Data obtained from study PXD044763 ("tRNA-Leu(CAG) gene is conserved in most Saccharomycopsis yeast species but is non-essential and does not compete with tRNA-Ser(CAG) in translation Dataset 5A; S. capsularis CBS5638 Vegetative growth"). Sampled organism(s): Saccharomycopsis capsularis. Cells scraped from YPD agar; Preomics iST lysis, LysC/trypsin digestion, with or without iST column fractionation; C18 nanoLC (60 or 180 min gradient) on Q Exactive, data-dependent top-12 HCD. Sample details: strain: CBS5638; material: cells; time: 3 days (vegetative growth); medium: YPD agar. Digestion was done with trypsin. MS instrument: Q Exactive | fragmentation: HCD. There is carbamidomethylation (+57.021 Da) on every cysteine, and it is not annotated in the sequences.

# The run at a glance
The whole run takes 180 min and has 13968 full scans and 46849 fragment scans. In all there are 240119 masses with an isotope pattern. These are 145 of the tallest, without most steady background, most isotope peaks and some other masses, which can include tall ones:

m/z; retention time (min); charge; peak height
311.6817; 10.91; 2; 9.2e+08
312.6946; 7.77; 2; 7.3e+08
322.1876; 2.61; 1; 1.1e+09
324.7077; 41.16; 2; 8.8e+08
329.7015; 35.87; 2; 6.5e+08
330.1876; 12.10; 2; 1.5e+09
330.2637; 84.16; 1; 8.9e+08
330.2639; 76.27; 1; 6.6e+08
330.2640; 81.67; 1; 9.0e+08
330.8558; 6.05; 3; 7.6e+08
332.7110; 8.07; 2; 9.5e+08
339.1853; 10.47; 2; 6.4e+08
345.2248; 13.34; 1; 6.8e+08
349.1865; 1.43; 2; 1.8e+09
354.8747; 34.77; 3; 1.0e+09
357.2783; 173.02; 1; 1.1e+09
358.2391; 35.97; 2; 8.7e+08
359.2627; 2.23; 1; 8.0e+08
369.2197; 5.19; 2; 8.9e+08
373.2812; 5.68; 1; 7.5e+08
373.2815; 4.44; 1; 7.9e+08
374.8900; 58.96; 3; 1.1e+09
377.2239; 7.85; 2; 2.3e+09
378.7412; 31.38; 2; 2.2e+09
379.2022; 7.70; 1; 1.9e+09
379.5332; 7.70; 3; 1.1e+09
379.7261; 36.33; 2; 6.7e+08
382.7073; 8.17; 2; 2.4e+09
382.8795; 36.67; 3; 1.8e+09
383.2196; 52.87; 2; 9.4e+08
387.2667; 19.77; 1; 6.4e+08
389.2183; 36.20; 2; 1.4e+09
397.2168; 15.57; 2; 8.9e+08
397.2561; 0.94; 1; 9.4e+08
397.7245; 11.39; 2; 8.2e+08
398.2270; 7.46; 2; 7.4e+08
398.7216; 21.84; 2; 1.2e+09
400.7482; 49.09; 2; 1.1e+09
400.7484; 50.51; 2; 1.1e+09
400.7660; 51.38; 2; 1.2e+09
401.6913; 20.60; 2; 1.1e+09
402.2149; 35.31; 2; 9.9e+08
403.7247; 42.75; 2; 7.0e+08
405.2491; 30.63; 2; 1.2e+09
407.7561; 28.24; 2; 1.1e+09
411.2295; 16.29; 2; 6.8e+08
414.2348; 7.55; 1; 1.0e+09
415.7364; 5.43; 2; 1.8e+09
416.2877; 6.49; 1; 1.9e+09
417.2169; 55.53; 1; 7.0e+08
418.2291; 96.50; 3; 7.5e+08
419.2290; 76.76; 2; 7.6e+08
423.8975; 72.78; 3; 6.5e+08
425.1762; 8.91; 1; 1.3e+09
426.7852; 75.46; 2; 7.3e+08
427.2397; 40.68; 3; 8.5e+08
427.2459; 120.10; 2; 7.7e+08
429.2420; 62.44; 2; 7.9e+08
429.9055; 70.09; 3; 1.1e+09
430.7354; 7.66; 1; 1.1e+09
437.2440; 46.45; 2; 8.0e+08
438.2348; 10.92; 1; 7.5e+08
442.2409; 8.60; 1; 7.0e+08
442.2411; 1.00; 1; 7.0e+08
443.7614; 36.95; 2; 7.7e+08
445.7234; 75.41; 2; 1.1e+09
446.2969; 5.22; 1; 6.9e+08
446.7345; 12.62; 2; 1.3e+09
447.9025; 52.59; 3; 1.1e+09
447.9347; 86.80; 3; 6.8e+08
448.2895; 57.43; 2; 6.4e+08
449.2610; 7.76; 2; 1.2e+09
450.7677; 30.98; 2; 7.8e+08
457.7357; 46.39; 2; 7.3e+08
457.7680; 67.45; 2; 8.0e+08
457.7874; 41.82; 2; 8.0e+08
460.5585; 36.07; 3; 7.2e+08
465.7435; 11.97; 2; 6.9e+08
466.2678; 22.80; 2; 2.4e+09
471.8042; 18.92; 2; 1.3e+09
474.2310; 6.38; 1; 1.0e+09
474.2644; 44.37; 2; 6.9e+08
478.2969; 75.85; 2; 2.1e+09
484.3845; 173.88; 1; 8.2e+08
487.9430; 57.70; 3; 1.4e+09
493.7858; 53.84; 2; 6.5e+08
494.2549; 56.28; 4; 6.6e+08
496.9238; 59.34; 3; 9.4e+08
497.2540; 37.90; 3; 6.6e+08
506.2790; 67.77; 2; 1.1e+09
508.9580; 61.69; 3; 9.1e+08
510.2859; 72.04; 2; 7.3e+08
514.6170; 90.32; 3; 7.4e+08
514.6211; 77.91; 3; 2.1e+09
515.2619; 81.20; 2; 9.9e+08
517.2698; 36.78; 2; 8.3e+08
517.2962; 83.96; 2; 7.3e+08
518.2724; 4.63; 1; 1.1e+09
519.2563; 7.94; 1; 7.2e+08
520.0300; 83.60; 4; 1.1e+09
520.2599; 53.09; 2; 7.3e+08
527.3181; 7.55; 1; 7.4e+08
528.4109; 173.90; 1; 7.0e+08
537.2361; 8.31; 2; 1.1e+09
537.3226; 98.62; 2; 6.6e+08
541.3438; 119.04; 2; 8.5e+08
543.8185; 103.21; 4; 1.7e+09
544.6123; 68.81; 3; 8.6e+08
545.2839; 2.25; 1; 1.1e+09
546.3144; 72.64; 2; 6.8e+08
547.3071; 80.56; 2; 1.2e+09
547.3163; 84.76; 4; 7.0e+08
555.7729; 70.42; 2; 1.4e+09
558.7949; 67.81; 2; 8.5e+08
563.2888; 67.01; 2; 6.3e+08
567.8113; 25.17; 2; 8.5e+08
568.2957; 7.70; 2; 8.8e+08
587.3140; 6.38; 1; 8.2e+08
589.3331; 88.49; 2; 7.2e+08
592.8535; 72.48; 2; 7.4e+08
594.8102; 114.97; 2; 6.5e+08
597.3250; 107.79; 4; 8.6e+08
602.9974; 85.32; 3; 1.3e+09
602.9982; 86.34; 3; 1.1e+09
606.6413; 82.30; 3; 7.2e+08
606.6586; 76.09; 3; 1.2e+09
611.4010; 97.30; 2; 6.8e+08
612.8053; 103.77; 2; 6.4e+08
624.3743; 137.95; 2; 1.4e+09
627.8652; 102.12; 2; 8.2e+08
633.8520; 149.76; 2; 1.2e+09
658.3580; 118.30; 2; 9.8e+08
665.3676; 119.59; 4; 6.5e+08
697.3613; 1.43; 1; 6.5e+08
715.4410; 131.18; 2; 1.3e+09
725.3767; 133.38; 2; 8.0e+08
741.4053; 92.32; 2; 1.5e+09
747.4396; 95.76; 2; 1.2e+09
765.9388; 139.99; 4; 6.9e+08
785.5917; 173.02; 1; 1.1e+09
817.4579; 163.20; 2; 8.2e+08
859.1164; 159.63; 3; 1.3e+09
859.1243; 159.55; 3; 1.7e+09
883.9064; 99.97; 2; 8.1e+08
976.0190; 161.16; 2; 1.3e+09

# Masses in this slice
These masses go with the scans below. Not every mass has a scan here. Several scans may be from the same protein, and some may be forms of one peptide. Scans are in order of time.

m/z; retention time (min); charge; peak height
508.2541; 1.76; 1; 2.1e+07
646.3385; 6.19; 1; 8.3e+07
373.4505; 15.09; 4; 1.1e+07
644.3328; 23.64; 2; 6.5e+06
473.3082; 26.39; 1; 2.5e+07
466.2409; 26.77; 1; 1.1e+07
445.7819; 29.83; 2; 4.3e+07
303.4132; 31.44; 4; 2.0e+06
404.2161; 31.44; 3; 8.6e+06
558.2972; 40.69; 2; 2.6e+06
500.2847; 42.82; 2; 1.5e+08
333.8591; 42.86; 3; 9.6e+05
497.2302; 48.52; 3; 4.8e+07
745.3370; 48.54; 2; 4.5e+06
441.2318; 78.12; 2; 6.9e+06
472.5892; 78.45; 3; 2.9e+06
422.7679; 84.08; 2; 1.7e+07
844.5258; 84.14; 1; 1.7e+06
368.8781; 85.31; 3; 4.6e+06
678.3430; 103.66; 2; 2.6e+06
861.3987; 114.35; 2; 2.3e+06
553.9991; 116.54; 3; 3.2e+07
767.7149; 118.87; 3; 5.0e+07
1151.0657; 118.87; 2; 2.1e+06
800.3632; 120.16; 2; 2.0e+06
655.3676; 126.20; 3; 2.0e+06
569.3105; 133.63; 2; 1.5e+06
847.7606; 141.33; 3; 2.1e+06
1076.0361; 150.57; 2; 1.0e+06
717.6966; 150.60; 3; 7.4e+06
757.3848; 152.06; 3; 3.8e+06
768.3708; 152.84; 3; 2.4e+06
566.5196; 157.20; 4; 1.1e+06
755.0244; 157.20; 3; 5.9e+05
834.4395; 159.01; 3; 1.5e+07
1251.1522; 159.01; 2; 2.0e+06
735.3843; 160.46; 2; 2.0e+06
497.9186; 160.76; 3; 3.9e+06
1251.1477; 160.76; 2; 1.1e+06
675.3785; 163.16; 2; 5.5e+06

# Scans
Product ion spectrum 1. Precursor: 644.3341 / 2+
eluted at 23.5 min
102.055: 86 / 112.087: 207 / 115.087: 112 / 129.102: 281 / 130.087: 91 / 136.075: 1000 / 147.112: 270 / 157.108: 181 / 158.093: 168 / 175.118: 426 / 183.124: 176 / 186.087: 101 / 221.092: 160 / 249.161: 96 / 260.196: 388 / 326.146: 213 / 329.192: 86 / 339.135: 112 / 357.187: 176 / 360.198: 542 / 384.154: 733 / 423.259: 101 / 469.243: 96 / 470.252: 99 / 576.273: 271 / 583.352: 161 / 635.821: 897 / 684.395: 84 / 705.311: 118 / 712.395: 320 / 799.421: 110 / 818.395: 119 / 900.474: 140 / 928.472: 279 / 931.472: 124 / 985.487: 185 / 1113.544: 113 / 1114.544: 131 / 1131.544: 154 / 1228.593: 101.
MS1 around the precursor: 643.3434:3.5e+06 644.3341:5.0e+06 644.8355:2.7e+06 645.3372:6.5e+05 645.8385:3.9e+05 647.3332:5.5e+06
Assignments: {"y1 +R": 175.12, "y3 +GQ": 360.20, "y5 +SE": 576.27, "y6 +E": 705.31, "y7 +L": 818.40, "y8 +I": 931.47, "y10 +AE": 1131.54, "b3 +RAE": 357.19, "b5 +IL": 583.35, "b6 +E": 712.40, "b7 +S": 799.42, "b8 +E": 928.47, "b9 +G": 985.49, "b10 +Q": 1113.54, "y1-H2O": 157.11, "y1-NH3": 158.09, "y10-NH3": 1114.54, "a3": 329.19, "a6": 684.40, "a8": 900.47, "parent-NH3++": 635.82, "GQ internal": 186.09, "immonium E": 102.06, "immonium R-NH3": 112.09}
Best match: RAEILESEGQR
Estimated confidence: 99%
Protein: Band 7 domain-containing protein (DASC09_049140, A0AAV5QSW7, Saccharomycopsis crataegensis)

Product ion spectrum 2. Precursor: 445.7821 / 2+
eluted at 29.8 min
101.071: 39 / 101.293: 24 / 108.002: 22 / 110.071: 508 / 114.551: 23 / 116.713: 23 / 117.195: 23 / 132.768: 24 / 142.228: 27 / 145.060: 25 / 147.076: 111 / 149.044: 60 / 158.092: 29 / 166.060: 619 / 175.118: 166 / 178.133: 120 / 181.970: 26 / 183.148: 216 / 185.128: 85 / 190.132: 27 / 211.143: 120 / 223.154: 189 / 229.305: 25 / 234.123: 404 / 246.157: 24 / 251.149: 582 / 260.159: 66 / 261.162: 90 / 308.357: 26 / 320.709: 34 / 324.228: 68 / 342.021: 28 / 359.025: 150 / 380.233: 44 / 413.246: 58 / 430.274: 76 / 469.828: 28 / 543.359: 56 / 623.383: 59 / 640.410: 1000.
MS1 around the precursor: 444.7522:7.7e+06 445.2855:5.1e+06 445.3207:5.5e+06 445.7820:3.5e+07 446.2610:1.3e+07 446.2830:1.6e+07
Assignments: {"y1 +R": 175.12, "y2 +A": 246.16, "y4 +LA": 430.27, "y5 +I": 543.36, "y6 +P": 640.41, "y6++": 320.71, "b2 +IH": 251.15, "y1-NH3": 158.09, "y4-NH3": 413.25, "y6-NH3": 623.38, "a2": 223.15, "PI-CO internal": 183.15, "LA internal": 185.13, "PI internal": 211.14, "PIL internal": 324.23, "immonium H": 110.07}
Best match: IHPILAAR
Estimated confidence: 85%
Other possibilities: anything else (15%)
Protein: Major facilitator superfamily (MFS) profile domain-containing protein (DASC09_033070, A0AAV5QMF7, Saccharomycopsis crataegensis)

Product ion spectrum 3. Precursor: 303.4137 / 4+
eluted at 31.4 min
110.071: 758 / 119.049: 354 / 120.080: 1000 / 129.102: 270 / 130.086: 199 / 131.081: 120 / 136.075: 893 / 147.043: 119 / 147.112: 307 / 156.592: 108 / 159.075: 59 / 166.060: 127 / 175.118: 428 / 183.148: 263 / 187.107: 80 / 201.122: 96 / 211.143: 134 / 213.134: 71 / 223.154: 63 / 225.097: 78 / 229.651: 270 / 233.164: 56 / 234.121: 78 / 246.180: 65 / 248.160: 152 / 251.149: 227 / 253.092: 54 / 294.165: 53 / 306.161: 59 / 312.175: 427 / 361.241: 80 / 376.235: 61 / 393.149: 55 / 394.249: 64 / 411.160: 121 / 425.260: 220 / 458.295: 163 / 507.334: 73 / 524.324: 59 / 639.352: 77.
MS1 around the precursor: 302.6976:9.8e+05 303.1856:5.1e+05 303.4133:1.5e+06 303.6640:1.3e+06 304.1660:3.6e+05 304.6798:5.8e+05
Assignments: {"y1 +R": 175.12, "y2 +H": 312.18, "y2++": 156.59, "y3 +L": 425.26, "y3++": 213.13, "y4 +V": 524.32, "y5 +D": 639.35, "y2-H2O": 294.17, "HSAD internal": 411.16, "immonium H": 110.07, "immonium Y": 136.08}
Best match: YIHSADVLHR
Estimated confidence: 99%
Protein: Mitogen-activated protein kinase (DASC09_025020, A0AAV5QKN1, Saccharomycopsis crataegensis)

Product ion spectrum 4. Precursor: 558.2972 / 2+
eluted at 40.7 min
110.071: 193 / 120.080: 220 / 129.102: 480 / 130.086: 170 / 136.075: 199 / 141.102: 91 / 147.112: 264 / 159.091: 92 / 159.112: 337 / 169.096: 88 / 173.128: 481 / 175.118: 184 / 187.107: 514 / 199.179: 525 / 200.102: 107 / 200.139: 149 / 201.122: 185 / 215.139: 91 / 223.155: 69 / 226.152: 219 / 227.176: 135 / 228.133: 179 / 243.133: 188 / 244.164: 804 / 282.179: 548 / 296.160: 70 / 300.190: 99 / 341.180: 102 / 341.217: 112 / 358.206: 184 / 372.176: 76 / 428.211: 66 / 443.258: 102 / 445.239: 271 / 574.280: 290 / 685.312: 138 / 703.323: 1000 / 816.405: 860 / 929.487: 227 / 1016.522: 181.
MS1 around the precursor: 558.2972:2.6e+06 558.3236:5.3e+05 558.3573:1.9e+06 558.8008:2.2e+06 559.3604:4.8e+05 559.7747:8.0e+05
Assignments: {"y1 +K": 147.11, "y2 +P": 244.16, "y3 +N": 358.21, "y4 +S": 445.24, "y5 +E": 574.28, "y6 +E": 703.32, "y7 +I": 816.41, "y8 +I": 929.49, "y9 +S": 1016.52, "b2 +VS": 187.11, "b3 +I": 300.19, "y1-H2O": 129.10, "y1-NH3": 130.09, "y2-H2O": 226.15, "y3-NH3": 341.18, "y4-NH3": 428.21, "y6-H2O": 685.31, "b2-H2O": 169.10, "b3-H2O": 282.18, "a2": 159.11, "SI-CO internal": 173.13, "II-CO internal": 199.18, "SI internal": 201.12, "IE-CO internal": 215.14, "II internal": 227.18, "IE internal": 243.13, "IEE internal": 372.18}
Best match: VSIIEESNPK
Estimated confidence: 99%
Protein: Alpha-1,4 glucan phosphorylase (DASC09_044860, A0AAV5QRJ4, Saccharomycopsis crataegensis)

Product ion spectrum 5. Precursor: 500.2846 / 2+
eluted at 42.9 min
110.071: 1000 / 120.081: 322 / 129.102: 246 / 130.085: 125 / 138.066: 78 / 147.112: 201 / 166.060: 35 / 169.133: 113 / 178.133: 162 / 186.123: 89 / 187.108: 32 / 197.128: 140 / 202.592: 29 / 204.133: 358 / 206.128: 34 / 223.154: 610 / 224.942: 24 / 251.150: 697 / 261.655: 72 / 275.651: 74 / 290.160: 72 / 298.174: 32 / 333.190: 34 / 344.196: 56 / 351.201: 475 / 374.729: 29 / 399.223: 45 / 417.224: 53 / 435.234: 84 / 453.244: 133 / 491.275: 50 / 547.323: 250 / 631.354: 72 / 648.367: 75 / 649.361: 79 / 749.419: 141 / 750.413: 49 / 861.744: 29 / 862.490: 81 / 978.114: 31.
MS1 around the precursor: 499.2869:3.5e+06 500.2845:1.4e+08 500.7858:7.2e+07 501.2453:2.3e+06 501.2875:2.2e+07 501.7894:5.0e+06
Assignments: {"y1 +K": 147.11, "y2 +G": 204.13, "y3 +F": 351.20, "y5 +PV": 547.32, "y6 +T": 648.37, "y7 +T": 749.42, "y8 +L": 862.49, "b2 +HL": 251.15, "b4 +TT": 453.24, "b5++ +P": 275.65, "b6 +V": 649.36, "y1-H2O": 129.10, "y1-NH3": 130.09, "y2-H2O": 186.12, "y2-NH3": 187.11, "y3-H2O": 333.19, "b4-H2O": 435.23, "b6-H2O": 631.35, "a2": 223.15, "parent-H2O++": 491.28, "PV-CO internal": 169.13, "PV internal": 197.13, "TPV internal": 298.17, "PVF internal": 344.20, "TTPV internal": 399.22, "immonium H": 110.07, "immonium F": 120.08}
Best match: HLTTPVFGK
Estimated confidence: 99%
Protein: sterol 14alpha-demethylase (DASC09_039940, A0AAV5QPJ8, Saccharomycopsis crataegensis)

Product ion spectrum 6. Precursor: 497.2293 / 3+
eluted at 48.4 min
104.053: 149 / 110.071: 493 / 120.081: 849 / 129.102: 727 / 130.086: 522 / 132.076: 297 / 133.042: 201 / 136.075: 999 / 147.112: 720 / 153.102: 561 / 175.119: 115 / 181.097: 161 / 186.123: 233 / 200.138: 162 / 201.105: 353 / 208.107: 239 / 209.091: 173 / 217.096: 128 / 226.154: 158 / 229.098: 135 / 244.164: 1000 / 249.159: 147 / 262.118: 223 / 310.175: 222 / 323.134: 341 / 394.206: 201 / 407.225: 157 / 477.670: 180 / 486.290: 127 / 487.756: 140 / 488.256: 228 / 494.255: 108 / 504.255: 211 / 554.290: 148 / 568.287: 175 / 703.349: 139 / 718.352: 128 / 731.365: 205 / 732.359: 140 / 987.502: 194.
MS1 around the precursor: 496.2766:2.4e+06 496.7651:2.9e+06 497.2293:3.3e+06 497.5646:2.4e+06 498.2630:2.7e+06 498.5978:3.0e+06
Assignments: {"y1 +K": 147.11, "y2 +Y": 310.18, "y8": 987.50, "y8++": 494.26, "b2 +PM": 229.10, "b8++": 477.67, "y1-H2O": 129.10, "y1-NH3": 130.09, "a2": 201.11, "immonium M": 104.05, "immonium H": 110.07, "immonium C(cam)": 133.04, "immonium Y": 136.08}
Best match: PMNCPGHCLIYK
Estimated confidence: 90%
Protein: threonine--tRNA ligase (DASC09_060890, A0AAV5QXB7, Saccharomycopsis crataegensis)

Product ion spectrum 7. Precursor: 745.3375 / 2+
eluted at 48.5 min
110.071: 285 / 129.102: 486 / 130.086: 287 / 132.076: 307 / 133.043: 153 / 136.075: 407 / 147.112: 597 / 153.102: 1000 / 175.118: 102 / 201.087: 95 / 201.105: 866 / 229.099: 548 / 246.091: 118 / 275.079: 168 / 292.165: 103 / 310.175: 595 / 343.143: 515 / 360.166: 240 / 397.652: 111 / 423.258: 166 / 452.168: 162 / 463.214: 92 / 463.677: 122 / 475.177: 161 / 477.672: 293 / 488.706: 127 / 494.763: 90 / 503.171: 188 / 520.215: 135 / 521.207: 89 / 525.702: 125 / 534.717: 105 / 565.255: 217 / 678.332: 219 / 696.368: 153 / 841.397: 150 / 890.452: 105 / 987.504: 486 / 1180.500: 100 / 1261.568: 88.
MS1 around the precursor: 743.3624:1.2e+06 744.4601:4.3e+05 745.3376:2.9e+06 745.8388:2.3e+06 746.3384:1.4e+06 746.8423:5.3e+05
The same neutral mass as scan 6, at another charge and at about the same time. Recurring here: scan 6's b2, b8++, y1, y2 and y8.
Assignments: {"y1 +K": 147.11, "y2 +Y": 310.18, "y3 +I": 423.26, "y5 +CL": 696.37, "y7 +GH": 890.45, "y8 +P": 987.50, "y10 +NC": 1261.57, "b2 +PM": 229.10, "b3 +N": 343.14, "b4 +C": 503.17, "b7++ +PGH": 397.65, "b8++ +C": 477.67, "b10 +LI": 1180.50, "y1-H2O": 129.10, "y1-NH3": 130.09, "y2-H2O": 292.17, "b9-NH3++": 525.70, "a2": 201.11, "a4": 475.18, "MN internal": 246.09, "NC internal": 275.08, "CPGH internal": 452.17, "PGHCL internal": 565.26, "PGHCLI internal": 678.33, "immonium H": 110.07, "immonium C(cam)": 133.04, "immonium Y": 136.08}
Best match: PMNCPGHCLIYK
Estimated confidence: 99%
Protein: threonine--tRNA ligase (DASC09_060890, A0AAV5QXB7, Saccharomycopsis crataegensis)

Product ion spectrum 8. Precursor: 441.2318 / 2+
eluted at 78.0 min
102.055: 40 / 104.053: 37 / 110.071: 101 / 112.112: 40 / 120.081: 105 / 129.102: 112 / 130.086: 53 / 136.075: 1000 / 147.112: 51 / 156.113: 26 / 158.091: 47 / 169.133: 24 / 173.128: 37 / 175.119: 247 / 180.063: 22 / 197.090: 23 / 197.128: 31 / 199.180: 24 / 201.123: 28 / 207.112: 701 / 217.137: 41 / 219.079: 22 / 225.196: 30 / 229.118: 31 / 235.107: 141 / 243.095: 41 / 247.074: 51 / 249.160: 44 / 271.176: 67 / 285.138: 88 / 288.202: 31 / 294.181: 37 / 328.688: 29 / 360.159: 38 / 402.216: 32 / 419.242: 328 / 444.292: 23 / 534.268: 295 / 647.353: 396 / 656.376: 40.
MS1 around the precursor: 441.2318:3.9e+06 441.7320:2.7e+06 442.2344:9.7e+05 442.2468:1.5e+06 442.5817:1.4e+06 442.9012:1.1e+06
Assignments: {"y1 +R": 175.12, "y2 +L": 288.20, "y3 +M": 419.24, "y4 +D": 534.27, "y5 +I": 647.35, "b2 +AY": 235.11, "y1-NH3": 158.09, "y2-NH3": 271.18, "y3-NH3": 402.22, "a2": 207.11, "ID-CO internal": 201.12, "DM-CO internal": 219.08, "ID internal": 229.12, "DM internal": 247.07, "IDM internal": 360.16, "immonium M": 104.05, "immonium Y": 136.08}
Best match: AYIDMLR
Estimated confidence: 98%
Protein: tRNA methylation protein (DASC09_051410, A0AAV5QTC7, Saccharomycopsis crataegensis)

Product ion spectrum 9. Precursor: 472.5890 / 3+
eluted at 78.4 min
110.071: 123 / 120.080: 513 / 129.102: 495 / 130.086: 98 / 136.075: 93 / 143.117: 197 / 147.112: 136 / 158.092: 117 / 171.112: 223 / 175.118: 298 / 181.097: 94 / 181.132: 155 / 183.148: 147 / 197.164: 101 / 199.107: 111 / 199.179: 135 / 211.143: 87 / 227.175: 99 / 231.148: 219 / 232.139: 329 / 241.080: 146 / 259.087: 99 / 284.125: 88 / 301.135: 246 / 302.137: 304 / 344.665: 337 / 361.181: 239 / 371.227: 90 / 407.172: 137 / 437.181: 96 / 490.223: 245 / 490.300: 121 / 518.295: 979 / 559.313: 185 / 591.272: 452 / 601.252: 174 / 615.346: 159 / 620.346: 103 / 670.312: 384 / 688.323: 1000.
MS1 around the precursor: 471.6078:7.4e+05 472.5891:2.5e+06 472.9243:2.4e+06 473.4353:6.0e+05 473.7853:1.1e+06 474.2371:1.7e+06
Assignments: {"y1 +R": 175.12, "y2 +G": 232.14, "y3 +E": 361.18, "y3++": 181.10, "y4 +E": 490.22, "y5 +T": 591.27, "y6 +P": 688.32, "y6++": 344.67, "b3 +KIE": 371.23, "b4 +F": 518.30, "b5 +P": 615.35, "y1-NH3": 158.09, "y6-H2O": 670.31, "a4": 490.30, "PT-CO internal": 171.11, "PL-CO internal": 183.15, "PT internal": 199.11, "PL internal": 211.14, "immonium F": 120.08}
Best match: KIEFPLPTEEGR
Estimated confidence: 99%
Protein: 26S proteasome regulatory subunit 6A (DASC09_052740, A0AAV5QTW8, Saccharomycopsis crataegensis)

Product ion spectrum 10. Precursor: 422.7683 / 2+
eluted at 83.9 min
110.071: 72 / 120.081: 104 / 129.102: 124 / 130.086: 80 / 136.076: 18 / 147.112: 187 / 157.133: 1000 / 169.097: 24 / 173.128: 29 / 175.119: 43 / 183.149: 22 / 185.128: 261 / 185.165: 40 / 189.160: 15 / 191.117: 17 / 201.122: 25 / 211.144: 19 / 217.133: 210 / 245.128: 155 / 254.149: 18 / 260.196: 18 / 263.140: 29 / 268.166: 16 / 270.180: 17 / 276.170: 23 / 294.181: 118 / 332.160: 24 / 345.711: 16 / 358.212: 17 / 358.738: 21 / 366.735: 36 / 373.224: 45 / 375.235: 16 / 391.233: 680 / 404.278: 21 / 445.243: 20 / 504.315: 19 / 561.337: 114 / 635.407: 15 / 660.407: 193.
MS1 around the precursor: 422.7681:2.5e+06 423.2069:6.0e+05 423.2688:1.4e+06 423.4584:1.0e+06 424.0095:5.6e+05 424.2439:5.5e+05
Assignments: {"y1 +K": 147.11, "y2 +F": 294.18, "y3 +P": 391.23, "y4 +I": 504.32, "y5 +G": 561.34, "y6 +V": 660.41, "b2 +AI": 185.13, "y1-H2O": 129.10, "y1-NH3": 130.09, "y2-H2O": 276.17, "y3-H2O": 373.22, "a2": 157.13, "IP-CO internal": 183.15, "IP internal": 211.14, "PF-CO internal": 217.13, "PF internal": 245.13, "GIP internal": 268.17, "IVG internal": 270.18, "IPF internal": 358.21, "immonium F": 120.08}
Best match: AIVGIPFK
Estimated confidence: 99%
Protein: Pyrimidine-specific carbamoyl phosphate synthase-aspartate carbamoyl transferase (DASC09_030610, A0AAV5QM84, Saccharomycopsis crataegensis)

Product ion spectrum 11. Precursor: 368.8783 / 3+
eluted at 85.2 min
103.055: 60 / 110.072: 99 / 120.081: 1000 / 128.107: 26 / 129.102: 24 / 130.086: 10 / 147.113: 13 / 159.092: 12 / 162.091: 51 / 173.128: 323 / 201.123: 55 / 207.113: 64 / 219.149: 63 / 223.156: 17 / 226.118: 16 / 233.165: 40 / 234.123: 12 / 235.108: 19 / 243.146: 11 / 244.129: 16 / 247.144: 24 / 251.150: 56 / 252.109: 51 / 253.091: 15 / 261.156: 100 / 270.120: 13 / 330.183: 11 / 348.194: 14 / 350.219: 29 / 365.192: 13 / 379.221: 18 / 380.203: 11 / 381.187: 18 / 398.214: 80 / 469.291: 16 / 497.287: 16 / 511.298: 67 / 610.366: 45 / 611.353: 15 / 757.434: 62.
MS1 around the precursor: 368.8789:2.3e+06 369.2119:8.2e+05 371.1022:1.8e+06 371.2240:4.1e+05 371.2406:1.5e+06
Assignments: {"y1 +K": 147.11, "y2 +N": 261.16, "y4 +HL": 511.30, "y5 +V": 610.37, "y6 +F": 757.43, "y6++": 379.22, "b3 +AIY": 348.19, "y1-H2O": 129.10, "y1-NH3": 130.09, "y2-H2O": 243.15, "y2-NH3": 244.13, "b3-H2O": 330.18, "FV-CO internal": 219.15, "HL-CO internal": 223.16, "FV internal": 247.14, "HL internal": 251.15, "VHL internal": 350.22, "HLN internal": 365.19, "FVHL internal": 497.29, "immonium H": 110.07, "immonium F": 120.08}
Best match: AIYFVHLNK
Estimated confidence: 85%
Other possibilities: AIYFVLHNK (15%)
Two adjacent residues could be the other way round.
Protein: AAA family ATPase (DASC09_038260, A0AAV5QPH5, Saccharomycopsis crataegensis)

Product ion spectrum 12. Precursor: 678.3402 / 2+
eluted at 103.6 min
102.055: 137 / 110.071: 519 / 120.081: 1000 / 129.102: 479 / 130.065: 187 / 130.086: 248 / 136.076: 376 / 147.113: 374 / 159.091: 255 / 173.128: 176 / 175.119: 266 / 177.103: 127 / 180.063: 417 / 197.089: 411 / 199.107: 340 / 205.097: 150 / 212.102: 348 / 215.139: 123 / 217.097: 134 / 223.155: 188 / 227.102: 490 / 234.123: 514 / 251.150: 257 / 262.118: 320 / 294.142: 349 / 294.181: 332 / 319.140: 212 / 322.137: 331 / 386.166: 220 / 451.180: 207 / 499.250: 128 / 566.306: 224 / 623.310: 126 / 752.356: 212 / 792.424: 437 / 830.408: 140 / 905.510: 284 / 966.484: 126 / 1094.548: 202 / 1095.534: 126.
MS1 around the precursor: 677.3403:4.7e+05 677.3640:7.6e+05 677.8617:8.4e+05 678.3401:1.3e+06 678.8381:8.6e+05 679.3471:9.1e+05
Assignments: {"y1 +R": 175.12, "y5": 623.31, "y6 +E": 752.36, "y8 +TL": 966.48, "y10 +GA": 1094.55, "b2 +NF": 262.12, "b3 +G": 319.14, "a2": 234.12, "immonium E": 102.06, "immonium F": 120.08}
Best match: NFGATLEFVSDR
Estimated confidence: 90%
Protein: Translation termination factor eRF1 (DASC09_043100, A0AAV5QPW8, Saccharomycopsis crataegensis)

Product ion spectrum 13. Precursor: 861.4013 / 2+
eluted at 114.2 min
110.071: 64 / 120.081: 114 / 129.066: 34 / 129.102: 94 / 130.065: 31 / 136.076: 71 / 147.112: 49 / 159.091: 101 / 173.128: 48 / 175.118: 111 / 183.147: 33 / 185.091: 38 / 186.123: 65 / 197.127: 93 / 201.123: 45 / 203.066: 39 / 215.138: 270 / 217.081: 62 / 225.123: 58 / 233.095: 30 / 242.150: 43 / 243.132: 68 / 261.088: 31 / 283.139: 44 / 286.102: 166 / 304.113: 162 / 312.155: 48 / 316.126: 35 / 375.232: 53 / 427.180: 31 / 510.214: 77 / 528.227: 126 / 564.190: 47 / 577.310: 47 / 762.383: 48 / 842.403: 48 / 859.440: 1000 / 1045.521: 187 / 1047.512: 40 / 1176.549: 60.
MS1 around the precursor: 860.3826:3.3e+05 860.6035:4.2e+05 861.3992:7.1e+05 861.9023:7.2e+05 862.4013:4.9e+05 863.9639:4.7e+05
Assignments: {"y1 +R": 175.12, "y5": 577.31, "y7 +GQ": 762.38, "y8 +P": 859.44, "y9 +W": 1045.52, "y10 +M": 1176.55, "b2 +EI": 243.13, "b2-H2O": 225.12, "b3-H2O": 312.16, "b4-H2O": 427.18, "b5-H2O": 528.23, "a2": 215.14, "IS-CO internal": 173.13, "IS internal": 201.12, "SD internal": 203.07, "DT internal": 217.08, "TM internal": 233.10, "PGQ internal": 283.14, "SDT-H2O internal": 286.10, "SDT internal": 304.11, "immonium W": 159.09}
Best match: EISDTMWPGQAM[+15.9949]ALR
Estimated confidence: 99%
Protein: Spermidine synthase (DASC09_013210, A0AAV5QH10, Saccharomycopsis crataegensis)

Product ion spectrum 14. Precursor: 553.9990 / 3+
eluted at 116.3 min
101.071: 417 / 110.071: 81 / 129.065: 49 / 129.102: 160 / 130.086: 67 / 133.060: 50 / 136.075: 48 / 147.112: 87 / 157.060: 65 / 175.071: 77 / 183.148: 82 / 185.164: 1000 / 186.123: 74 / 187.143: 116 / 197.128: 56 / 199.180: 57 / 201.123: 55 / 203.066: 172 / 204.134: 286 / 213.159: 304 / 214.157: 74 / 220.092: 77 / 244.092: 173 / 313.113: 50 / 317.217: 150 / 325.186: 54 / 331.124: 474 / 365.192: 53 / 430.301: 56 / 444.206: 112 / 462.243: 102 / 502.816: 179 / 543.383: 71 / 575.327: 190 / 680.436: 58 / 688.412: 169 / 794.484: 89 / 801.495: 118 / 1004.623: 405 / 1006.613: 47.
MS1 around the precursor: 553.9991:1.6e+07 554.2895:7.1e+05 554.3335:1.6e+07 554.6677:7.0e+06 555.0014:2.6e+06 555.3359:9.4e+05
Assignments: no assignments
Best match: no reliable match

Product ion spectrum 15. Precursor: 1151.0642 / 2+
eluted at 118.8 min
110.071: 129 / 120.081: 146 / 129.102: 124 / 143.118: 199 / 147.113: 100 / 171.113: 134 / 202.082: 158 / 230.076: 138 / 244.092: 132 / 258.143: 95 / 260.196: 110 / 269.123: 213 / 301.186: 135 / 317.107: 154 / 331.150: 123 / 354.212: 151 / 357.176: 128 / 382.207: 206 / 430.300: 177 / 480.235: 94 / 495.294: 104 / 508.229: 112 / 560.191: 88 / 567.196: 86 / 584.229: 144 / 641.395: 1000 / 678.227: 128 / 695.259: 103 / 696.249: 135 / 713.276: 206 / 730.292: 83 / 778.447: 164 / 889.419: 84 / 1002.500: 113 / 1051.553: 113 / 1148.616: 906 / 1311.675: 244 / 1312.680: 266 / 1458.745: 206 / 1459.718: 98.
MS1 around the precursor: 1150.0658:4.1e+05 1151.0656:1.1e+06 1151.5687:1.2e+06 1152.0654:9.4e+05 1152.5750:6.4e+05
Assignments: {"y1 +K": 147.11, "y2 +I": 260.20, "y4 +GL": 430.30, "y6 +PN": 641.40, "y7 +H": 778.45, "y9 +SW": 1051.55, "y10 +P": 1148.62, "y11 +Y": 1311.68, "y12 +F": 1458.75, "b2 +GL": 171.11, "b3 +S": 258.14, "b7": 730.29, "y1-H2O": 129.10, "b6-NH3": 584.23, "b7-NH3": 713.28, "a2": 143.12, "SN internal": 202.08, "ND internal": 230.08, "NE internal": 244.09, "PNG internal": 269.12, "SND internal": 317.11, "NEL internal": 357.18, "PNGL internal": 382.21, "PNGLI internal": 495.29, "PSWH internal": 508.23, "immonium H": 110.07, "immonium F": 120.08, "y11 isotope": 1312.68}
Best match: GLSNDNELFYPSWHPNGLIK
Estimated confidence: 99%
Protein: Uricase (DASC09_028280, A0AAV5QMX0, Saccharomycopsis crataegensis)

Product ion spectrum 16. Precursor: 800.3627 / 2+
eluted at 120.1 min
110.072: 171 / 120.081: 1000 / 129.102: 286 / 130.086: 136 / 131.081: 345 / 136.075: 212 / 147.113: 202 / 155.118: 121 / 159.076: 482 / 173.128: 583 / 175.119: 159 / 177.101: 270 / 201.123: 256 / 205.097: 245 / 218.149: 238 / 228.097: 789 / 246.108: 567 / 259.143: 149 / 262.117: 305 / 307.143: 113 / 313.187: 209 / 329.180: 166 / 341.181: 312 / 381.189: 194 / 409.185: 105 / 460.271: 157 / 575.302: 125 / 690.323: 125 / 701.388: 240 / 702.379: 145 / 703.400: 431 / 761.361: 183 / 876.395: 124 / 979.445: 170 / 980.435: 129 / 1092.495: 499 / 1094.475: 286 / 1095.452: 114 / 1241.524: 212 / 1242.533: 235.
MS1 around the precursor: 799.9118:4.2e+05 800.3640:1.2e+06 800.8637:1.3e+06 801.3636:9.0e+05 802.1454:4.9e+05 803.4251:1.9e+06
Assignments: {"y1 +K": 147.11, "y2 +A": 218.15, "y4 +IE": 460.27, "y5 +D": 575.30, "y6 +D": 690.32, "y7 +A": 761.36, "y7++": 381.19, "y9 +SM": 979.45, "y10 +D": 1094.48, "y11 +F": 1241.52, "y1-H2O": 129.10, "y1-NH3": 130.09, "y2-NH3": 201.12, "y3-H2O": 329.18, "b4-H2O": 341.18, "immonium F": 120.08, "y11 isotope": 1242.53}
Best match: TASVFDSMADDIEAK
Estimated confidence: 99%
Protein: Lysophospholipase (DASC09_005670, A0AAV5QF51, Saccharomycopsis crataegensis)

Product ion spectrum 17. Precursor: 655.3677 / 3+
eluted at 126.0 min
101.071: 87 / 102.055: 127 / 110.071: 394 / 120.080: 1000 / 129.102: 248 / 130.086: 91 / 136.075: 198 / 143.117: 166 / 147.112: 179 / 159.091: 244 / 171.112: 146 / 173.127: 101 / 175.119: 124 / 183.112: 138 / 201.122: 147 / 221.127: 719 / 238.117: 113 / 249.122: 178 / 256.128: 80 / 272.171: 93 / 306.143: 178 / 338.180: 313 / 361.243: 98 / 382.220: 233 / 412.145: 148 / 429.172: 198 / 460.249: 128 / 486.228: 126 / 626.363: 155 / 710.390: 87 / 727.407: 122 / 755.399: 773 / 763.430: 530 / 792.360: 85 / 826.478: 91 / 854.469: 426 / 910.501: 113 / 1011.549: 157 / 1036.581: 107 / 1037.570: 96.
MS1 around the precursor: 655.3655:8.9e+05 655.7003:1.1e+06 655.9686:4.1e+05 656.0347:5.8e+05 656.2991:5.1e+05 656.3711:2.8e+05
Assignments: no assignments
Best match: unassigned

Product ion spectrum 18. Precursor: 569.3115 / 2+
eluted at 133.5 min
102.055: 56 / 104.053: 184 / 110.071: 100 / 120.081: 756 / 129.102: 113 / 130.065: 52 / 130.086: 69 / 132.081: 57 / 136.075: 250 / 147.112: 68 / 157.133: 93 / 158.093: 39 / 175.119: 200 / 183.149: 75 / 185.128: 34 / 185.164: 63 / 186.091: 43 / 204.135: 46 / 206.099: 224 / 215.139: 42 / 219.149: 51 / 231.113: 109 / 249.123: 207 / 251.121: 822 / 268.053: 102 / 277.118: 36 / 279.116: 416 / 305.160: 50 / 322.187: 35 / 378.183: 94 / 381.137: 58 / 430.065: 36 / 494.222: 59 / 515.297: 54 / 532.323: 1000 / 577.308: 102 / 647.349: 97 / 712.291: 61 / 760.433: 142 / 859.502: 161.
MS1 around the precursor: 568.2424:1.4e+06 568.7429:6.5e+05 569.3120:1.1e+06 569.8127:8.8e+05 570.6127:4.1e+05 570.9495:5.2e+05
Assignments: {"y1 +R": 175.12, "y2 +F": 322.19, "y4 +PI": 532.32, "y5 +D": 647.35, "y6 +L": 760.43, "y7 +V": 859.50, "b2 +MF": 279.12, "b3 +V": 378.18, "y1-NH3": 158.09, "y2-NH3": 305.16, "y4-NH3": 515.30, "a2": 251.12, "immonium M": 104.05, "immonium F": 120.08}
Best match: MFVLDPIFR
Estimated confidence: 99%
Protein: Elongation factor 2 (DASC09_040460, A0AAV5QQ82, Saccharomycopsis crataegensis)

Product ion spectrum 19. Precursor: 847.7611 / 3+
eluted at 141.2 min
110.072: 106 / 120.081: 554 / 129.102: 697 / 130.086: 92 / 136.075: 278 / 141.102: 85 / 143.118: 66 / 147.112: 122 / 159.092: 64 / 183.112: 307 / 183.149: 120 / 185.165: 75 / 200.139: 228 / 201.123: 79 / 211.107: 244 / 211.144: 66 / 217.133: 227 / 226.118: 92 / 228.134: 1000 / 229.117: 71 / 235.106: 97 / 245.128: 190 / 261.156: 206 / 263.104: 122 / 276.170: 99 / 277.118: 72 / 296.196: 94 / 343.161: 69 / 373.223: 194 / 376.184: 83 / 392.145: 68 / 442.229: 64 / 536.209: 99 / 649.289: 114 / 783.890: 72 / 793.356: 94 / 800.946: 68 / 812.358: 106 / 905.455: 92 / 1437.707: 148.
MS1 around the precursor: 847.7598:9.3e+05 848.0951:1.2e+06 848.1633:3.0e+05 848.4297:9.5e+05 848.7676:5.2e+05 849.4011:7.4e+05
Assignments: {"y1 +K": 147.11, "y2 +N": 261.16, "y3 +D": 376.18, "y4 +C": 536.21, "y5 +L": 649.29, "y6 +Y": 812.36, "y12": 1437.71, "y15++ +PFK": 905.46, "b2 +LN": 228.13, "y1-H2O": 129.10, "y1-NH3": 130.09, "b2-NH3": 211.11, "a2": 200.14, "SL-H2O internal": 183.11, "PI-CO internal": 183.15, "SL internal": 201.12, "PI internal": 211.14, "PF-CO internal": 217.13, "ID internal": 229.12, "DF-CO internal": 235.11, "PF internal": 245.13, "DF internal": 263.10, "FK internal": 276.17, "FE internal": 277.12, "NID internal": 343.16, "PFK internal": 373.22, "DFE internal": 392.15, "immonium F": 120.08, "immonium Y": 136.08}
Best match: LNIDFEPFKPINTSLYLCDNK
Estimated confidence: 90%
Protein: Translation termination factor eRF1 (DASC09_043100, A0AAV5QPW8, Saccharomycopsis crataegensis)

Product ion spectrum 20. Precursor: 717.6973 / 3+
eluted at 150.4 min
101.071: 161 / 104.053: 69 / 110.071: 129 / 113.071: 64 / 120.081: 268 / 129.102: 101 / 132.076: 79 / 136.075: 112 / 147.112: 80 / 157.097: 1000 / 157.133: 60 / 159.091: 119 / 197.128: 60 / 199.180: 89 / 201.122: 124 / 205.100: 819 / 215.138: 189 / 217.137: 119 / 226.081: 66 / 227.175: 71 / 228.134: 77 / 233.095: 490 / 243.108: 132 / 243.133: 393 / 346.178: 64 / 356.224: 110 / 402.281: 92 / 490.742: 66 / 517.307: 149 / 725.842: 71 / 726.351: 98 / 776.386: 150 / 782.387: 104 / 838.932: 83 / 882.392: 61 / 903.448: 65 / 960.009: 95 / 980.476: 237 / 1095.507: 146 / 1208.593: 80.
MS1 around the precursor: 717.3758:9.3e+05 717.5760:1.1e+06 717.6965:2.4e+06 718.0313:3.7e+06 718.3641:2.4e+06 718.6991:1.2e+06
Assignments: {"y1 +K": 147.11, "y3 +RV": 402.28, "y4 +D": 517.31, "y7 +GSD": 776.39, "y9 +GF": 980.48, "y9++": 490.74, "y10 +D": 1095.51, "y11 +L": 1208.59, "y13++ +NQ": 725.84, "y14++ +L": 782.39, "y15++ +L": 838.93, "y16++ +E": 903.45, "b2 +TM": 233.10, "b3 +L": 346.18, "y1-H2O": 129.10, "a2": 205.10, "LL-CO internal": 199.18, "LE-CO internal": 215.14, "LL internal": 227.18, "LN internal": 228.13, "NQ internal": 243.11, "LE internal": 243.13, "immonium Q": 101.07, "immonium M": 104.05, "immonium F": 120.08}
Best match: TMLELLNQLDGFGSDDRVK
Estimated confidence: 99%
Protein: 26S proteasome regulatory subunit 6A (DASC09_052740, A0AAV5QTW8, Saccharomycopsis crataegensis)

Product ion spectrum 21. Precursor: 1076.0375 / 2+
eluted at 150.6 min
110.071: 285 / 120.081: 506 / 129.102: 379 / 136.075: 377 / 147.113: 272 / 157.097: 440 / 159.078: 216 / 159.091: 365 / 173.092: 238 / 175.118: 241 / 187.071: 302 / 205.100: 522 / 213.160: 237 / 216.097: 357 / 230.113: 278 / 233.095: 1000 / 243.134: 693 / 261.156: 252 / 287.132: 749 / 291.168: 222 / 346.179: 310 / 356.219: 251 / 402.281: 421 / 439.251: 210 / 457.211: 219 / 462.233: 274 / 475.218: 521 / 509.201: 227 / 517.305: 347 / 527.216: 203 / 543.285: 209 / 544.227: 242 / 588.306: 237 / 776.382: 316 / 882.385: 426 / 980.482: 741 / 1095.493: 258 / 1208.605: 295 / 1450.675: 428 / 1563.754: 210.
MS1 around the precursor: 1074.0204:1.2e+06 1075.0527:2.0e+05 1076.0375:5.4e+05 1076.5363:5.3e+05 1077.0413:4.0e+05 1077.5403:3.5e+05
The same neutral mass as scan 20, at another charge and at about the same time. Shared peaks include that scan's b3, y1, y3, y4, y7, y9, y10 and y11.
Assignments: {"y1 +K": 147.11, "y3 +RV": 402.28, "y4 +D": 517.31, "y7 +GSD": 776.38, "y9 +GF": 980.48, "y10 +D": 1095.49, "y11 +L": 1208.61, "y13 +NQ": 1450.68, "y14 +L": 1563.75, "b2 +TM": 233.10, "b3 +L": 346.18, "b4 +E": 475.22, "b5 +L": 588.31, "y1-H2O": 129.10, "b4-H2O": 457.21, "a2": 205.10, "LE internal": 243.13, "LEL internal": 356.22, "immonium F": 120.08}
Best match: TMLELLNQLDGFGSDDRVK
Estimated confidence: 99%
Protein: 26S proteasome regulatory subunit 6A (DASC09_052740, A0AAV5QTW8, Saccharomycopsis crataegensis)

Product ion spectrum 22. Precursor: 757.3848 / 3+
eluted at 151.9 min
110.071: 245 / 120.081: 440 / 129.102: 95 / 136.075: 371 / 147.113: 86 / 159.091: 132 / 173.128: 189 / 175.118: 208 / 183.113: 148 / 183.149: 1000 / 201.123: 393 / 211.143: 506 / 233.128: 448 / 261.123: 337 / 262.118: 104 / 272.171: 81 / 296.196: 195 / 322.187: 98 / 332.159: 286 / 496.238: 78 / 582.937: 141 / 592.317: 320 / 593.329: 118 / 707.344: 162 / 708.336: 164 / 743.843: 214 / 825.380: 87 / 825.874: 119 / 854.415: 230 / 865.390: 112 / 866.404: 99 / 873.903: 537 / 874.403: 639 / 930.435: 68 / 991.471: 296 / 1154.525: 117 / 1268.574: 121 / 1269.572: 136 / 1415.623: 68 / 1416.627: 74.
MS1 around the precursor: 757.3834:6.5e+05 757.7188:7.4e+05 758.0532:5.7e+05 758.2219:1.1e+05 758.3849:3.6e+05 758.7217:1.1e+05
Assignments: {"y1 +R": 175.12, "y2 +F": 322.19, "y5 +NGV": 592.32, "y6 +D": 707.34, "y7 +F": 854.42, "y8 +H": 991.47, "y8++": 496.24, "y9 +Y": 1154.53, "y10 +N": 1268.57, "y11++ +F": 708.34, "y12++ +A": 743.84, "y13++ +Y": 825.38, "y14++ +P": 873.90, "y15++ +L": 930.44, "b2 +LS": 201.12, "y14-NH3++": 865.39, "b2-H2O": 183.11, "b3-H2O": 296.20, "a2": 173.13, "LP-CO internal": 183.15, "LP internal": 211.14, "PY-CO internal": 233.13, "PY internal": 261.12, "FN internal": 262.12, "PYA internal": 332.16, "immonium H": 110.07, "immonium F": 120.08, "immonium Y": 136.08, "y13++ isotope": 825.87, "y14++ isotope": 874.40, "y10 isotope": 1269.57}
Best match: LSLPLPYAFNYHFDNGVFR
Estimated confidence: 99%
Protein: Pin4 protein (DASC09_036240, A0AAV5QPB1, Saccharomycopsis crataegensis)

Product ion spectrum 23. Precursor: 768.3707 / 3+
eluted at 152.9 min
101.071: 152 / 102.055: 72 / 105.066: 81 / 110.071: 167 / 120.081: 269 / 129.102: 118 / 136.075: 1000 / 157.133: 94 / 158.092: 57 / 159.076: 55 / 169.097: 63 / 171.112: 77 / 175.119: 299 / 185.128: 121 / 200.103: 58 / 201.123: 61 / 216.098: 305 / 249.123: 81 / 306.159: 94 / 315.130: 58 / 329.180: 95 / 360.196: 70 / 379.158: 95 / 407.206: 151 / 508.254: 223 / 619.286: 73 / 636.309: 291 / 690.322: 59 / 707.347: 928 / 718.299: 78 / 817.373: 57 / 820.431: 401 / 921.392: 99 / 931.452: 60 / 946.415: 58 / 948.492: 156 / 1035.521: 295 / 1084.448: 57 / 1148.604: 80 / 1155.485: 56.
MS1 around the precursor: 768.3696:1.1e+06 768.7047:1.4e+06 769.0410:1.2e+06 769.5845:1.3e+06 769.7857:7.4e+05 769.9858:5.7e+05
Assignments: {"y1 +R": 175.12, "y2 +M": 306.16, "y3 +T": 407.21, "y4 +T": 508.25, "y5 +Q": 636.31, "y6 +A": 707.35, "y7 +L": 820.43, "y8 +Q": 948.49, "y9 +S": 1035.52, "y10 +I": 1148.60, "b2 +AS": 159.08, "b4 +YG": 379.16, "b9": 921.39, "b10 +Y": 1084.45, "b11 +A": 1155.49, "y1-NH3": 158.09, "y5-NH3": 619.29, "y6-NH3": 690.32, "AI-CO internal": 157.13, "AI internal": 185.13, "AQ internal": 200.10, "IS internal": 201.12, "SQ internal": 216.10, "DAQ internal": 315.13, "ISQ internal": 329.18, "immonium Q": 101.07, "immonium E": 102.06, "immonium Y": 136.08}
Best match: ASYGVEDAQYAISQLAQTTMR
Estimated confidence: 99%
Protein: Band 7 domain-containing protein (DASC09_049140, A0AAV5QSW7, Saccharomycopsis crataegensis)

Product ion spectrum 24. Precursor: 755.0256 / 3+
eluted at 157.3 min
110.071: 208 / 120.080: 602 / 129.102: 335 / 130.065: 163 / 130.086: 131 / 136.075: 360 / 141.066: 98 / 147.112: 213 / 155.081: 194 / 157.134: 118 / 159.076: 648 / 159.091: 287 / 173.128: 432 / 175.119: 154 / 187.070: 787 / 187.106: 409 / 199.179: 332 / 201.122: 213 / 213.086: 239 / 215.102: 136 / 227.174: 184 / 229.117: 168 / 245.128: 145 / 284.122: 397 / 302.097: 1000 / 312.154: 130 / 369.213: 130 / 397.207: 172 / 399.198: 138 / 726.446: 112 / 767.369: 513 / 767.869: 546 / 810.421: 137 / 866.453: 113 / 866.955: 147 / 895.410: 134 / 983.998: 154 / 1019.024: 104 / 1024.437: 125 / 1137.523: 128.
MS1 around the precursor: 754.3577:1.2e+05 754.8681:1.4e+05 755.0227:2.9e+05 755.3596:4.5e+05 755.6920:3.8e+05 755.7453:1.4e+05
Assignments: {"y1 +K": 147.11, "y3 +HD": 399.20, "y7": 895.41, "y9 +LE": 1137.52, "y13++": 767.37, "b2 +DA": 187.07, "b3 +D": 302.10, "y1-H2O": 129.10, "y1-NH3": 130.09, "a2": 159.08, "PGE internal": 284.12, "PGEI internal": 397.21, "immonium H": 110.07, "y13++ isotope": 767.87}
Best match: DADVETVPGEILEDLMHHDK
Estimated confidence: 90%
Protein: Anp1 protein (DASC09_046970, A0AAV5QSJ7, Saccharomycopsis crataegensis)

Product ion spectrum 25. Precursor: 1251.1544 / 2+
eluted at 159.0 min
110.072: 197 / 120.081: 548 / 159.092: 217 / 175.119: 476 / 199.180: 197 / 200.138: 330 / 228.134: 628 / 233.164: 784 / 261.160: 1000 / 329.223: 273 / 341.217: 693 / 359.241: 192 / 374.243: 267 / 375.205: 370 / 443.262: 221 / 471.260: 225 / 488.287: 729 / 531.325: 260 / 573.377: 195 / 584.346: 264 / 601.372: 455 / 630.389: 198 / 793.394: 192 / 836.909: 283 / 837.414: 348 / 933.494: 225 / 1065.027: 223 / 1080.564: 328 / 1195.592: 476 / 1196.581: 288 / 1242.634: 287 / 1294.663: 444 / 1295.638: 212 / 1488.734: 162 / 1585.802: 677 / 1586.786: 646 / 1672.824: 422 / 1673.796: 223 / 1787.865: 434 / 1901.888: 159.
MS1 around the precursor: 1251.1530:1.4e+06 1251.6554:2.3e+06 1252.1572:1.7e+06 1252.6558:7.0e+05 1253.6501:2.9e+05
Assignments: {"y1 +R": 175.12, "y3 +AL": 359.24, "y5 +TA": 531.33, "y6 +V": 630.39, "y9 +SSE": 933.49, "y10 +F": 1080.56, "y11 +D": 1195.59, "y12 +V": 1294.66, "y14 +GH": 1488.73, "y15 +P": 1585.80, "y15++": 793.39, "y16 +S": 1672.82, "y16++": 836.91, "y17 +D": 1787.87, "b2 +FL": 261.16, "b3 +I": 374.24, "b4 +N": 488.29, "b5 +L": 601.37, "b4-NH3": 471.26, "b5-NH3": 584.35, "a2": 233.16, "a5": 573.38, "parent-NH3++": 1242.63, "IN-CO internal": 200.14, "IN internal": 228.13, "LIN internal": 341.22, "immonium H": 110.07, "immonium F": 120.08, "y16++ isotope": 837.41}
Best match: FLINLIDSPGHVDFSSEVTAALR
Estimated confidence: 99%
Protein: Elongation factor 2 (DASC09_040460, A0AAV5QQ82, Saccharomycopsis crataegensis)

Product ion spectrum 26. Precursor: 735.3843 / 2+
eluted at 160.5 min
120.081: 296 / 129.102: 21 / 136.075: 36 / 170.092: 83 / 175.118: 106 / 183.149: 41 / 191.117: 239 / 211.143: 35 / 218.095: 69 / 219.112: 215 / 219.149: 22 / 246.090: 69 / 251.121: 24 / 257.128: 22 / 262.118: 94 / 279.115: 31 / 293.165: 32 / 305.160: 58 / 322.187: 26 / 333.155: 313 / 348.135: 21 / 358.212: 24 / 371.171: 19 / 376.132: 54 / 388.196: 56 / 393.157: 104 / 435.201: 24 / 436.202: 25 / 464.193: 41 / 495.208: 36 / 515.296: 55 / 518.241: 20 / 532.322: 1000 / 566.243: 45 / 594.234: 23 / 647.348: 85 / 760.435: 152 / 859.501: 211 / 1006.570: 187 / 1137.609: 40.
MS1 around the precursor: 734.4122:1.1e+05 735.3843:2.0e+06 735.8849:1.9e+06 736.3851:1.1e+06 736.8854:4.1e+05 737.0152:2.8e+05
Compared with scan 18, this peptide measures about 332.15 Da heavier. Recurring here: scan 18's y1, y2, y4, y5, y6 and y7.
Assignments: {"y1 +R": 175.12, "y2 +F": 322.19, "y4 +PI": 532.32, "y5 +D": 647.35, "y6 +L": 760.44, "y7 +V": 859.50, "y8 +F": 1006.57, "y9 +M": 1137.61, "b2 +AF": 219.11, "b3 +N": 333.16, "b4 +M": 464.19, "y4-NH3": 515.30, "b5-NH3": 594.23, "a2": 191.12, "a3": 305.16, "a4": 436.20, "PI-CO internal": 183.15, "PI internal": 211.14, "NM-CO internal": 218.10, "NM internal": 246.09, "MF-CO internal": 251.12, "FN internal": 262.12, "MF internal": 279.12, "PIF internal": 358.21, "FNM internal": 393.16, "immonium F": 120.08}
Best match: AFNMFVLDPIFR
Estimated confidence: 99%
Protein: Elongation factor 2 (DASC09_040460, A0AAV5QQ82, Saccharomycopsis crataegensis)

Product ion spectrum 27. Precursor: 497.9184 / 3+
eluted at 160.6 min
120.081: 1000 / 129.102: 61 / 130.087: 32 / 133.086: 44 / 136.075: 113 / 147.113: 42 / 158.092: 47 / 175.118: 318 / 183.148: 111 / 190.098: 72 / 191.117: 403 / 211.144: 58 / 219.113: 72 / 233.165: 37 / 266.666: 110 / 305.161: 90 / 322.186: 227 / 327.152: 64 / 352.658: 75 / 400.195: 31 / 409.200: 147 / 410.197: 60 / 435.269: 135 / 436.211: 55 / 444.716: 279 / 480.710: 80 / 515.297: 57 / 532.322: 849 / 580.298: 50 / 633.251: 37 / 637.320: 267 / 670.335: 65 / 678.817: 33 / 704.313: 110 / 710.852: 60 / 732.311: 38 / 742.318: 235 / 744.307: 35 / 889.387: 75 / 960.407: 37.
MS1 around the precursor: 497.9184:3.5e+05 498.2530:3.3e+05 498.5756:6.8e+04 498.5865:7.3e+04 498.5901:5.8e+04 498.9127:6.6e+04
Assignments: no assignments
Best match: no confident match

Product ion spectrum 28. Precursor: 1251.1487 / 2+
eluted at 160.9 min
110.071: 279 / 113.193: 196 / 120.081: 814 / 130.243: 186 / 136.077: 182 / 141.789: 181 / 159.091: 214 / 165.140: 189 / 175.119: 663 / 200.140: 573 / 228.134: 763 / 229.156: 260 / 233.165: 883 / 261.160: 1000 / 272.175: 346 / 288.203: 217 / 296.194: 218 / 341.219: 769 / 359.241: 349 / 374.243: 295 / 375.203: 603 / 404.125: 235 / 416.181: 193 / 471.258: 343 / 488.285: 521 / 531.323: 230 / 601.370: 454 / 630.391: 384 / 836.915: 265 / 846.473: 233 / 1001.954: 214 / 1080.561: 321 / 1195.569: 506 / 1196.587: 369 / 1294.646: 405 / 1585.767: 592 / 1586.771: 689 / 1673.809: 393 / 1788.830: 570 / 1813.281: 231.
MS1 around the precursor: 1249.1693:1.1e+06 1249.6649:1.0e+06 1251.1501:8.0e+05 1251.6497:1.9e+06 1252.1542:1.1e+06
Same precursor as scan 25, but 2 min later. Shared peaks include that scan's b5, y1, y3, y5, y6, y10, y12 and y16++.
Assignments: {"y1 +R": 175.12, "y2 +L": 288.20, "y3 +A": 359.24, "y5 +TA": 531.32, "y6 +V": 630.39, "y8 +SE": 846.47, "y10 +FS": 1080.56, "y12 +VD": 1294.65, "y15 +PGH": 1585.77, "y16++ +S": 836.92, "b2 +FL": 261.16, "b3 +I": 374.24, "b4 +N": 488.29, "b5 +L": 601.37, "b4-NH3": 471.26, "a2": 233.17, "IN-CO internal": 200.14, "IN internal": 228.13, "LIN internal": 341.22, "immonium H": 110.07, "immonium F": 120.08, "y15 isotope": 1586.77}
Best match: FLINLIDSPGHVDFSSEVTAALR
Estimated confidence: 99%
Protein: Elongation factor 2 (DASC09_040460, A0AAV5QQ82, Saccharomycopsis crataegensis)

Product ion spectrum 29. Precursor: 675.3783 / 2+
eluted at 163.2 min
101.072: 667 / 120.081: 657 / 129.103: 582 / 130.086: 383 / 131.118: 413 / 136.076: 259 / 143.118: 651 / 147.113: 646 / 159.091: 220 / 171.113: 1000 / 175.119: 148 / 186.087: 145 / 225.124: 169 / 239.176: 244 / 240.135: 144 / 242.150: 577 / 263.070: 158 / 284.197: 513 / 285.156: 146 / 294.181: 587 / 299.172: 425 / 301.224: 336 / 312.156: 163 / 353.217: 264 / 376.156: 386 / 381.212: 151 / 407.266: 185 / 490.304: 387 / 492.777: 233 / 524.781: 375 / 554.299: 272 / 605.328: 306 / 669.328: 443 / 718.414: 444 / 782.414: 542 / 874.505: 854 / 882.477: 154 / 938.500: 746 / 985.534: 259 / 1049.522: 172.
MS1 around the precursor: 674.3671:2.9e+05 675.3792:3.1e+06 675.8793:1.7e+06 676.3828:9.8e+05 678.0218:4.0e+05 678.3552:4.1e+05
Assignments: {"y1 +K": 147.11, "y2 +F": 294.18, "y3 +L": 407.27, "y4 +M[+15.9949]": 554.30, "y5 +D": 669.33, "y6 +I": 782.41, "y8 +GV": 938.50, "b2 +LG": 171.11, "b3 +L": 284.20, "y1-H2O": 129.10, "y1-NH3": 130.09, "y4-CH4SO": 490.30, "y5-CH4SO": 605.33, "y6-CH4SO": 718.41, "y8-CH4SO": 874.51, "y9-H2O++": 524.78, "a2": 143.12, "QG internal": 186.09, "LQ internal": 242.15, "DM[+15.9949] internal": 263.07, "QGV internal": 285.16, "GLQ internal": 299.17, "IDM[+15.9949] internal": 376.16, "immonium Q": 101.07, "immonium F": 120.08}
Best match: LGLQGVIDM[+15.9949]LFK
Estimated confidence: 99%
Protein: Inosine triphosphate pyrophosphatase (HAM1, A0AAV5QN28, Saccharomycopsis crataegensis)

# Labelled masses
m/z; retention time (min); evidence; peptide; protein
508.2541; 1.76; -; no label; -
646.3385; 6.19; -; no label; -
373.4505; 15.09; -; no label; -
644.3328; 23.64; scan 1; RAEILESEGQR; Band 7 domain-containing protein (A0AAV5QSW7)
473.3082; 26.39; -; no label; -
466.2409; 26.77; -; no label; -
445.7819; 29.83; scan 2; IHPILAAR; Major facilitator superfamily (MFS) profile domain-containing protein (A0AAV5QMF7)
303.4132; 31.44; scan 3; YIHSADVLHR; Mitogen-activated protein kinase (A0AAV5QKN1)
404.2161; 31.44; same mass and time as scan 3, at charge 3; YIHSADVLHR; Mitogen-activated protein kinase (A0AAV5QKN1)
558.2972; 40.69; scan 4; VSIIEESNPK; Alpha-1,4 glucan phosphorylase (A0AAV5QRJ4)
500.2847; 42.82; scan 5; HLTTPVFGK; sterol 14alpha-demethylase (A0AAV5QPJ8)
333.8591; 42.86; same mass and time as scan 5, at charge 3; HLTTPVFGK; sterol 14alpha-demethylase (A0AAV5QPJ8)
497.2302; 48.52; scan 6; PMNCPGHCLIYK; threonine--tRNA ligase (A0AAV5QXB7)
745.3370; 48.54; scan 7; PMNCPGHCLIYK; threonine--tRNA ligase (A0AAV5QXB7)
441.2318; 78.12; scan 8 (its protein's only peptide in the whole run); AYIDMLR; tRNA methylation protein (A0AAV5QTC7) (rests on one peptide)
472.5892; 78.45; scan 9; KIEFPLPTEEGR; 26S proteasome regulatory subunit 6A (A0AAV5QTW8)
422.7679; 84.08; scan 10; AIVGIPFK; Pyrimidine-specific carbamoyl phosphate synthase-aspartate carbamoyl transferase (A0AAV5QM84)
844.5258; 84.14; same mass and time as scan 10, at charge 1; AIVGIPFK; Pyrimidine-specific carbamoyl phosphate synthase-aspartate carbamoyl transferase (A0AAV5QM84)
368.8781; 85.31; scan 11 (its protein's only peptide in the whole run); AIYFVHLNK; AAA family ATPase (A0AAV5QPH5) (rests on one peptide)
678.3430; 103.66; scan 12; NFGATLEFVSDR; Translation termination factor eRF1 (A0AAV5QPW8)
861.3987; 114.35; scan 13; EISDTMWPGQAM[+15.9949]ALR; Spermidine synthase (A0AAV5QH10)
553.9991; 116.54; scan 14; no label; -
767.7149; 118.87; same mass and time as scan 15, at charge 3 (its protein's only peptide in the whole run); GLSNDNELFYPSWHPNGLIK; Uricase (A0AAV5QMX0) (rests on one peptide)
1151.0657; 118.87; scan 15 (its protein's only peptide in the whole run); GLSNDNELFYPSWHPNGLIK; Uricase (A0AAV5QMX0) (rests on one peptide)
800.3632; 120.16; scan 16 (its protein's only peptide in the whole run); TASVFDSMADDIEAK; Lysophospholipase (A0AAV5QF51) (rests on one peptide)
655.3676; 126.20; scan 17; no label; -
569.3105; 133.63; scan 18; MFVLDPIFR; Elongation factor 2 (A0AAV5QQ82)
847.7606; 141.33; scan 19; LNIDFEPFKPINTSLYLCDNK; Translation termination factor eRF1 (A0AAV5QPW8)
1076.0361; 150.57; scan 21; TMLELLNQLDGFGSDDRVK; 26S proteasome regulatory subunit 6A (A0AAV5QTW8)
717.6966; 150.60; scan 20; TMLELLNQLDGFGSDDRVK; 26S proteasome regulatory subunit 6A (A0AAV5QTW8)
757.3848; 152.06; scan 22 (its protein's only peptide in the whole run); LSLPLPYAFNYHFDNGVFR; Pin4 protein (A0AAV5QPB1) (rests on one peptide)
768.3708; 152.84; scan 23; ASYGVEDAQYAISQLAQTTMR; Band 7 domain-containing protein (A0AAV5QSW7)
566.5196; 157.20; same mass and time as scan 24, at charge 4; DADVETVPGEILEDLMHHDK; Anp1 protein (A0AAV5QSJ7)
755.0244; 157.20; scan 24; DADVETVPGEILEDLMHHDK; Anp1 protein (A0AAV5QSJ7)
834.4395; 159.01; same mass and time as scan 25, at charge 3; FLINLIDSPGHVDFSSEVTAALR; Elongation factor 2 (A0AAV5QQ82)
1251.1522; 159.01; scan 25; FLINLIDSPGHVDFSSEVTAALR; Elongation factor 2 (A0AAV5QQ82)
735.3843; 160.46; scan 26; AFNMFVLDPIFR; Elongation factor 2 (A0AAV5QQ82)
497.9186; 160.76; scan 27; no label; -
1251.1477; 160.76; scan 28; FLINLIDSPGHVDFSSEVTAALR; Elongation factor 2 (A0AAV5QQ82)
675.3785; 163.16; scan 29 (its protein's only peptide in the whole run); LGLQGVIDM[+15.9949]LFK; HAM1 (rests on one peptide)

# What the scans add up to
- Scans 1 and 23: 2 peptides of Band 7 domain-containing protein (DASC09_049140, A0AAV5QSW7, Saccharomycopsis crataegensis). These scans cover residues 146-166 and 232-242 of its 365 residues.
- Scans 9, 20 and 21: 2 peptides of 26S proteasome regulatory subunit 6A (DASC09_052740, A0AAV5QTW8, Saccharomycopsis crataegensis). These scans cover residues 314-332 and 356-367 of its 444 residues.
- Scans 12 and 19: 2 peptides of Translation termination factor eRF1 (DASC09_043100, A0AAV5QPW8, Saccharomycopsis crataegensis). These scans cover residues 108-128 and 385-396 of its 444 residues.
- Scans 18, 25, 26 and 28: 3 peptides of Elongation factor 2 (DASC09_040460, A0AAV5QQ82, Saccharomycopsis crataegensis). These scans cover residues 98-120 and 272-283 of its 842 residues.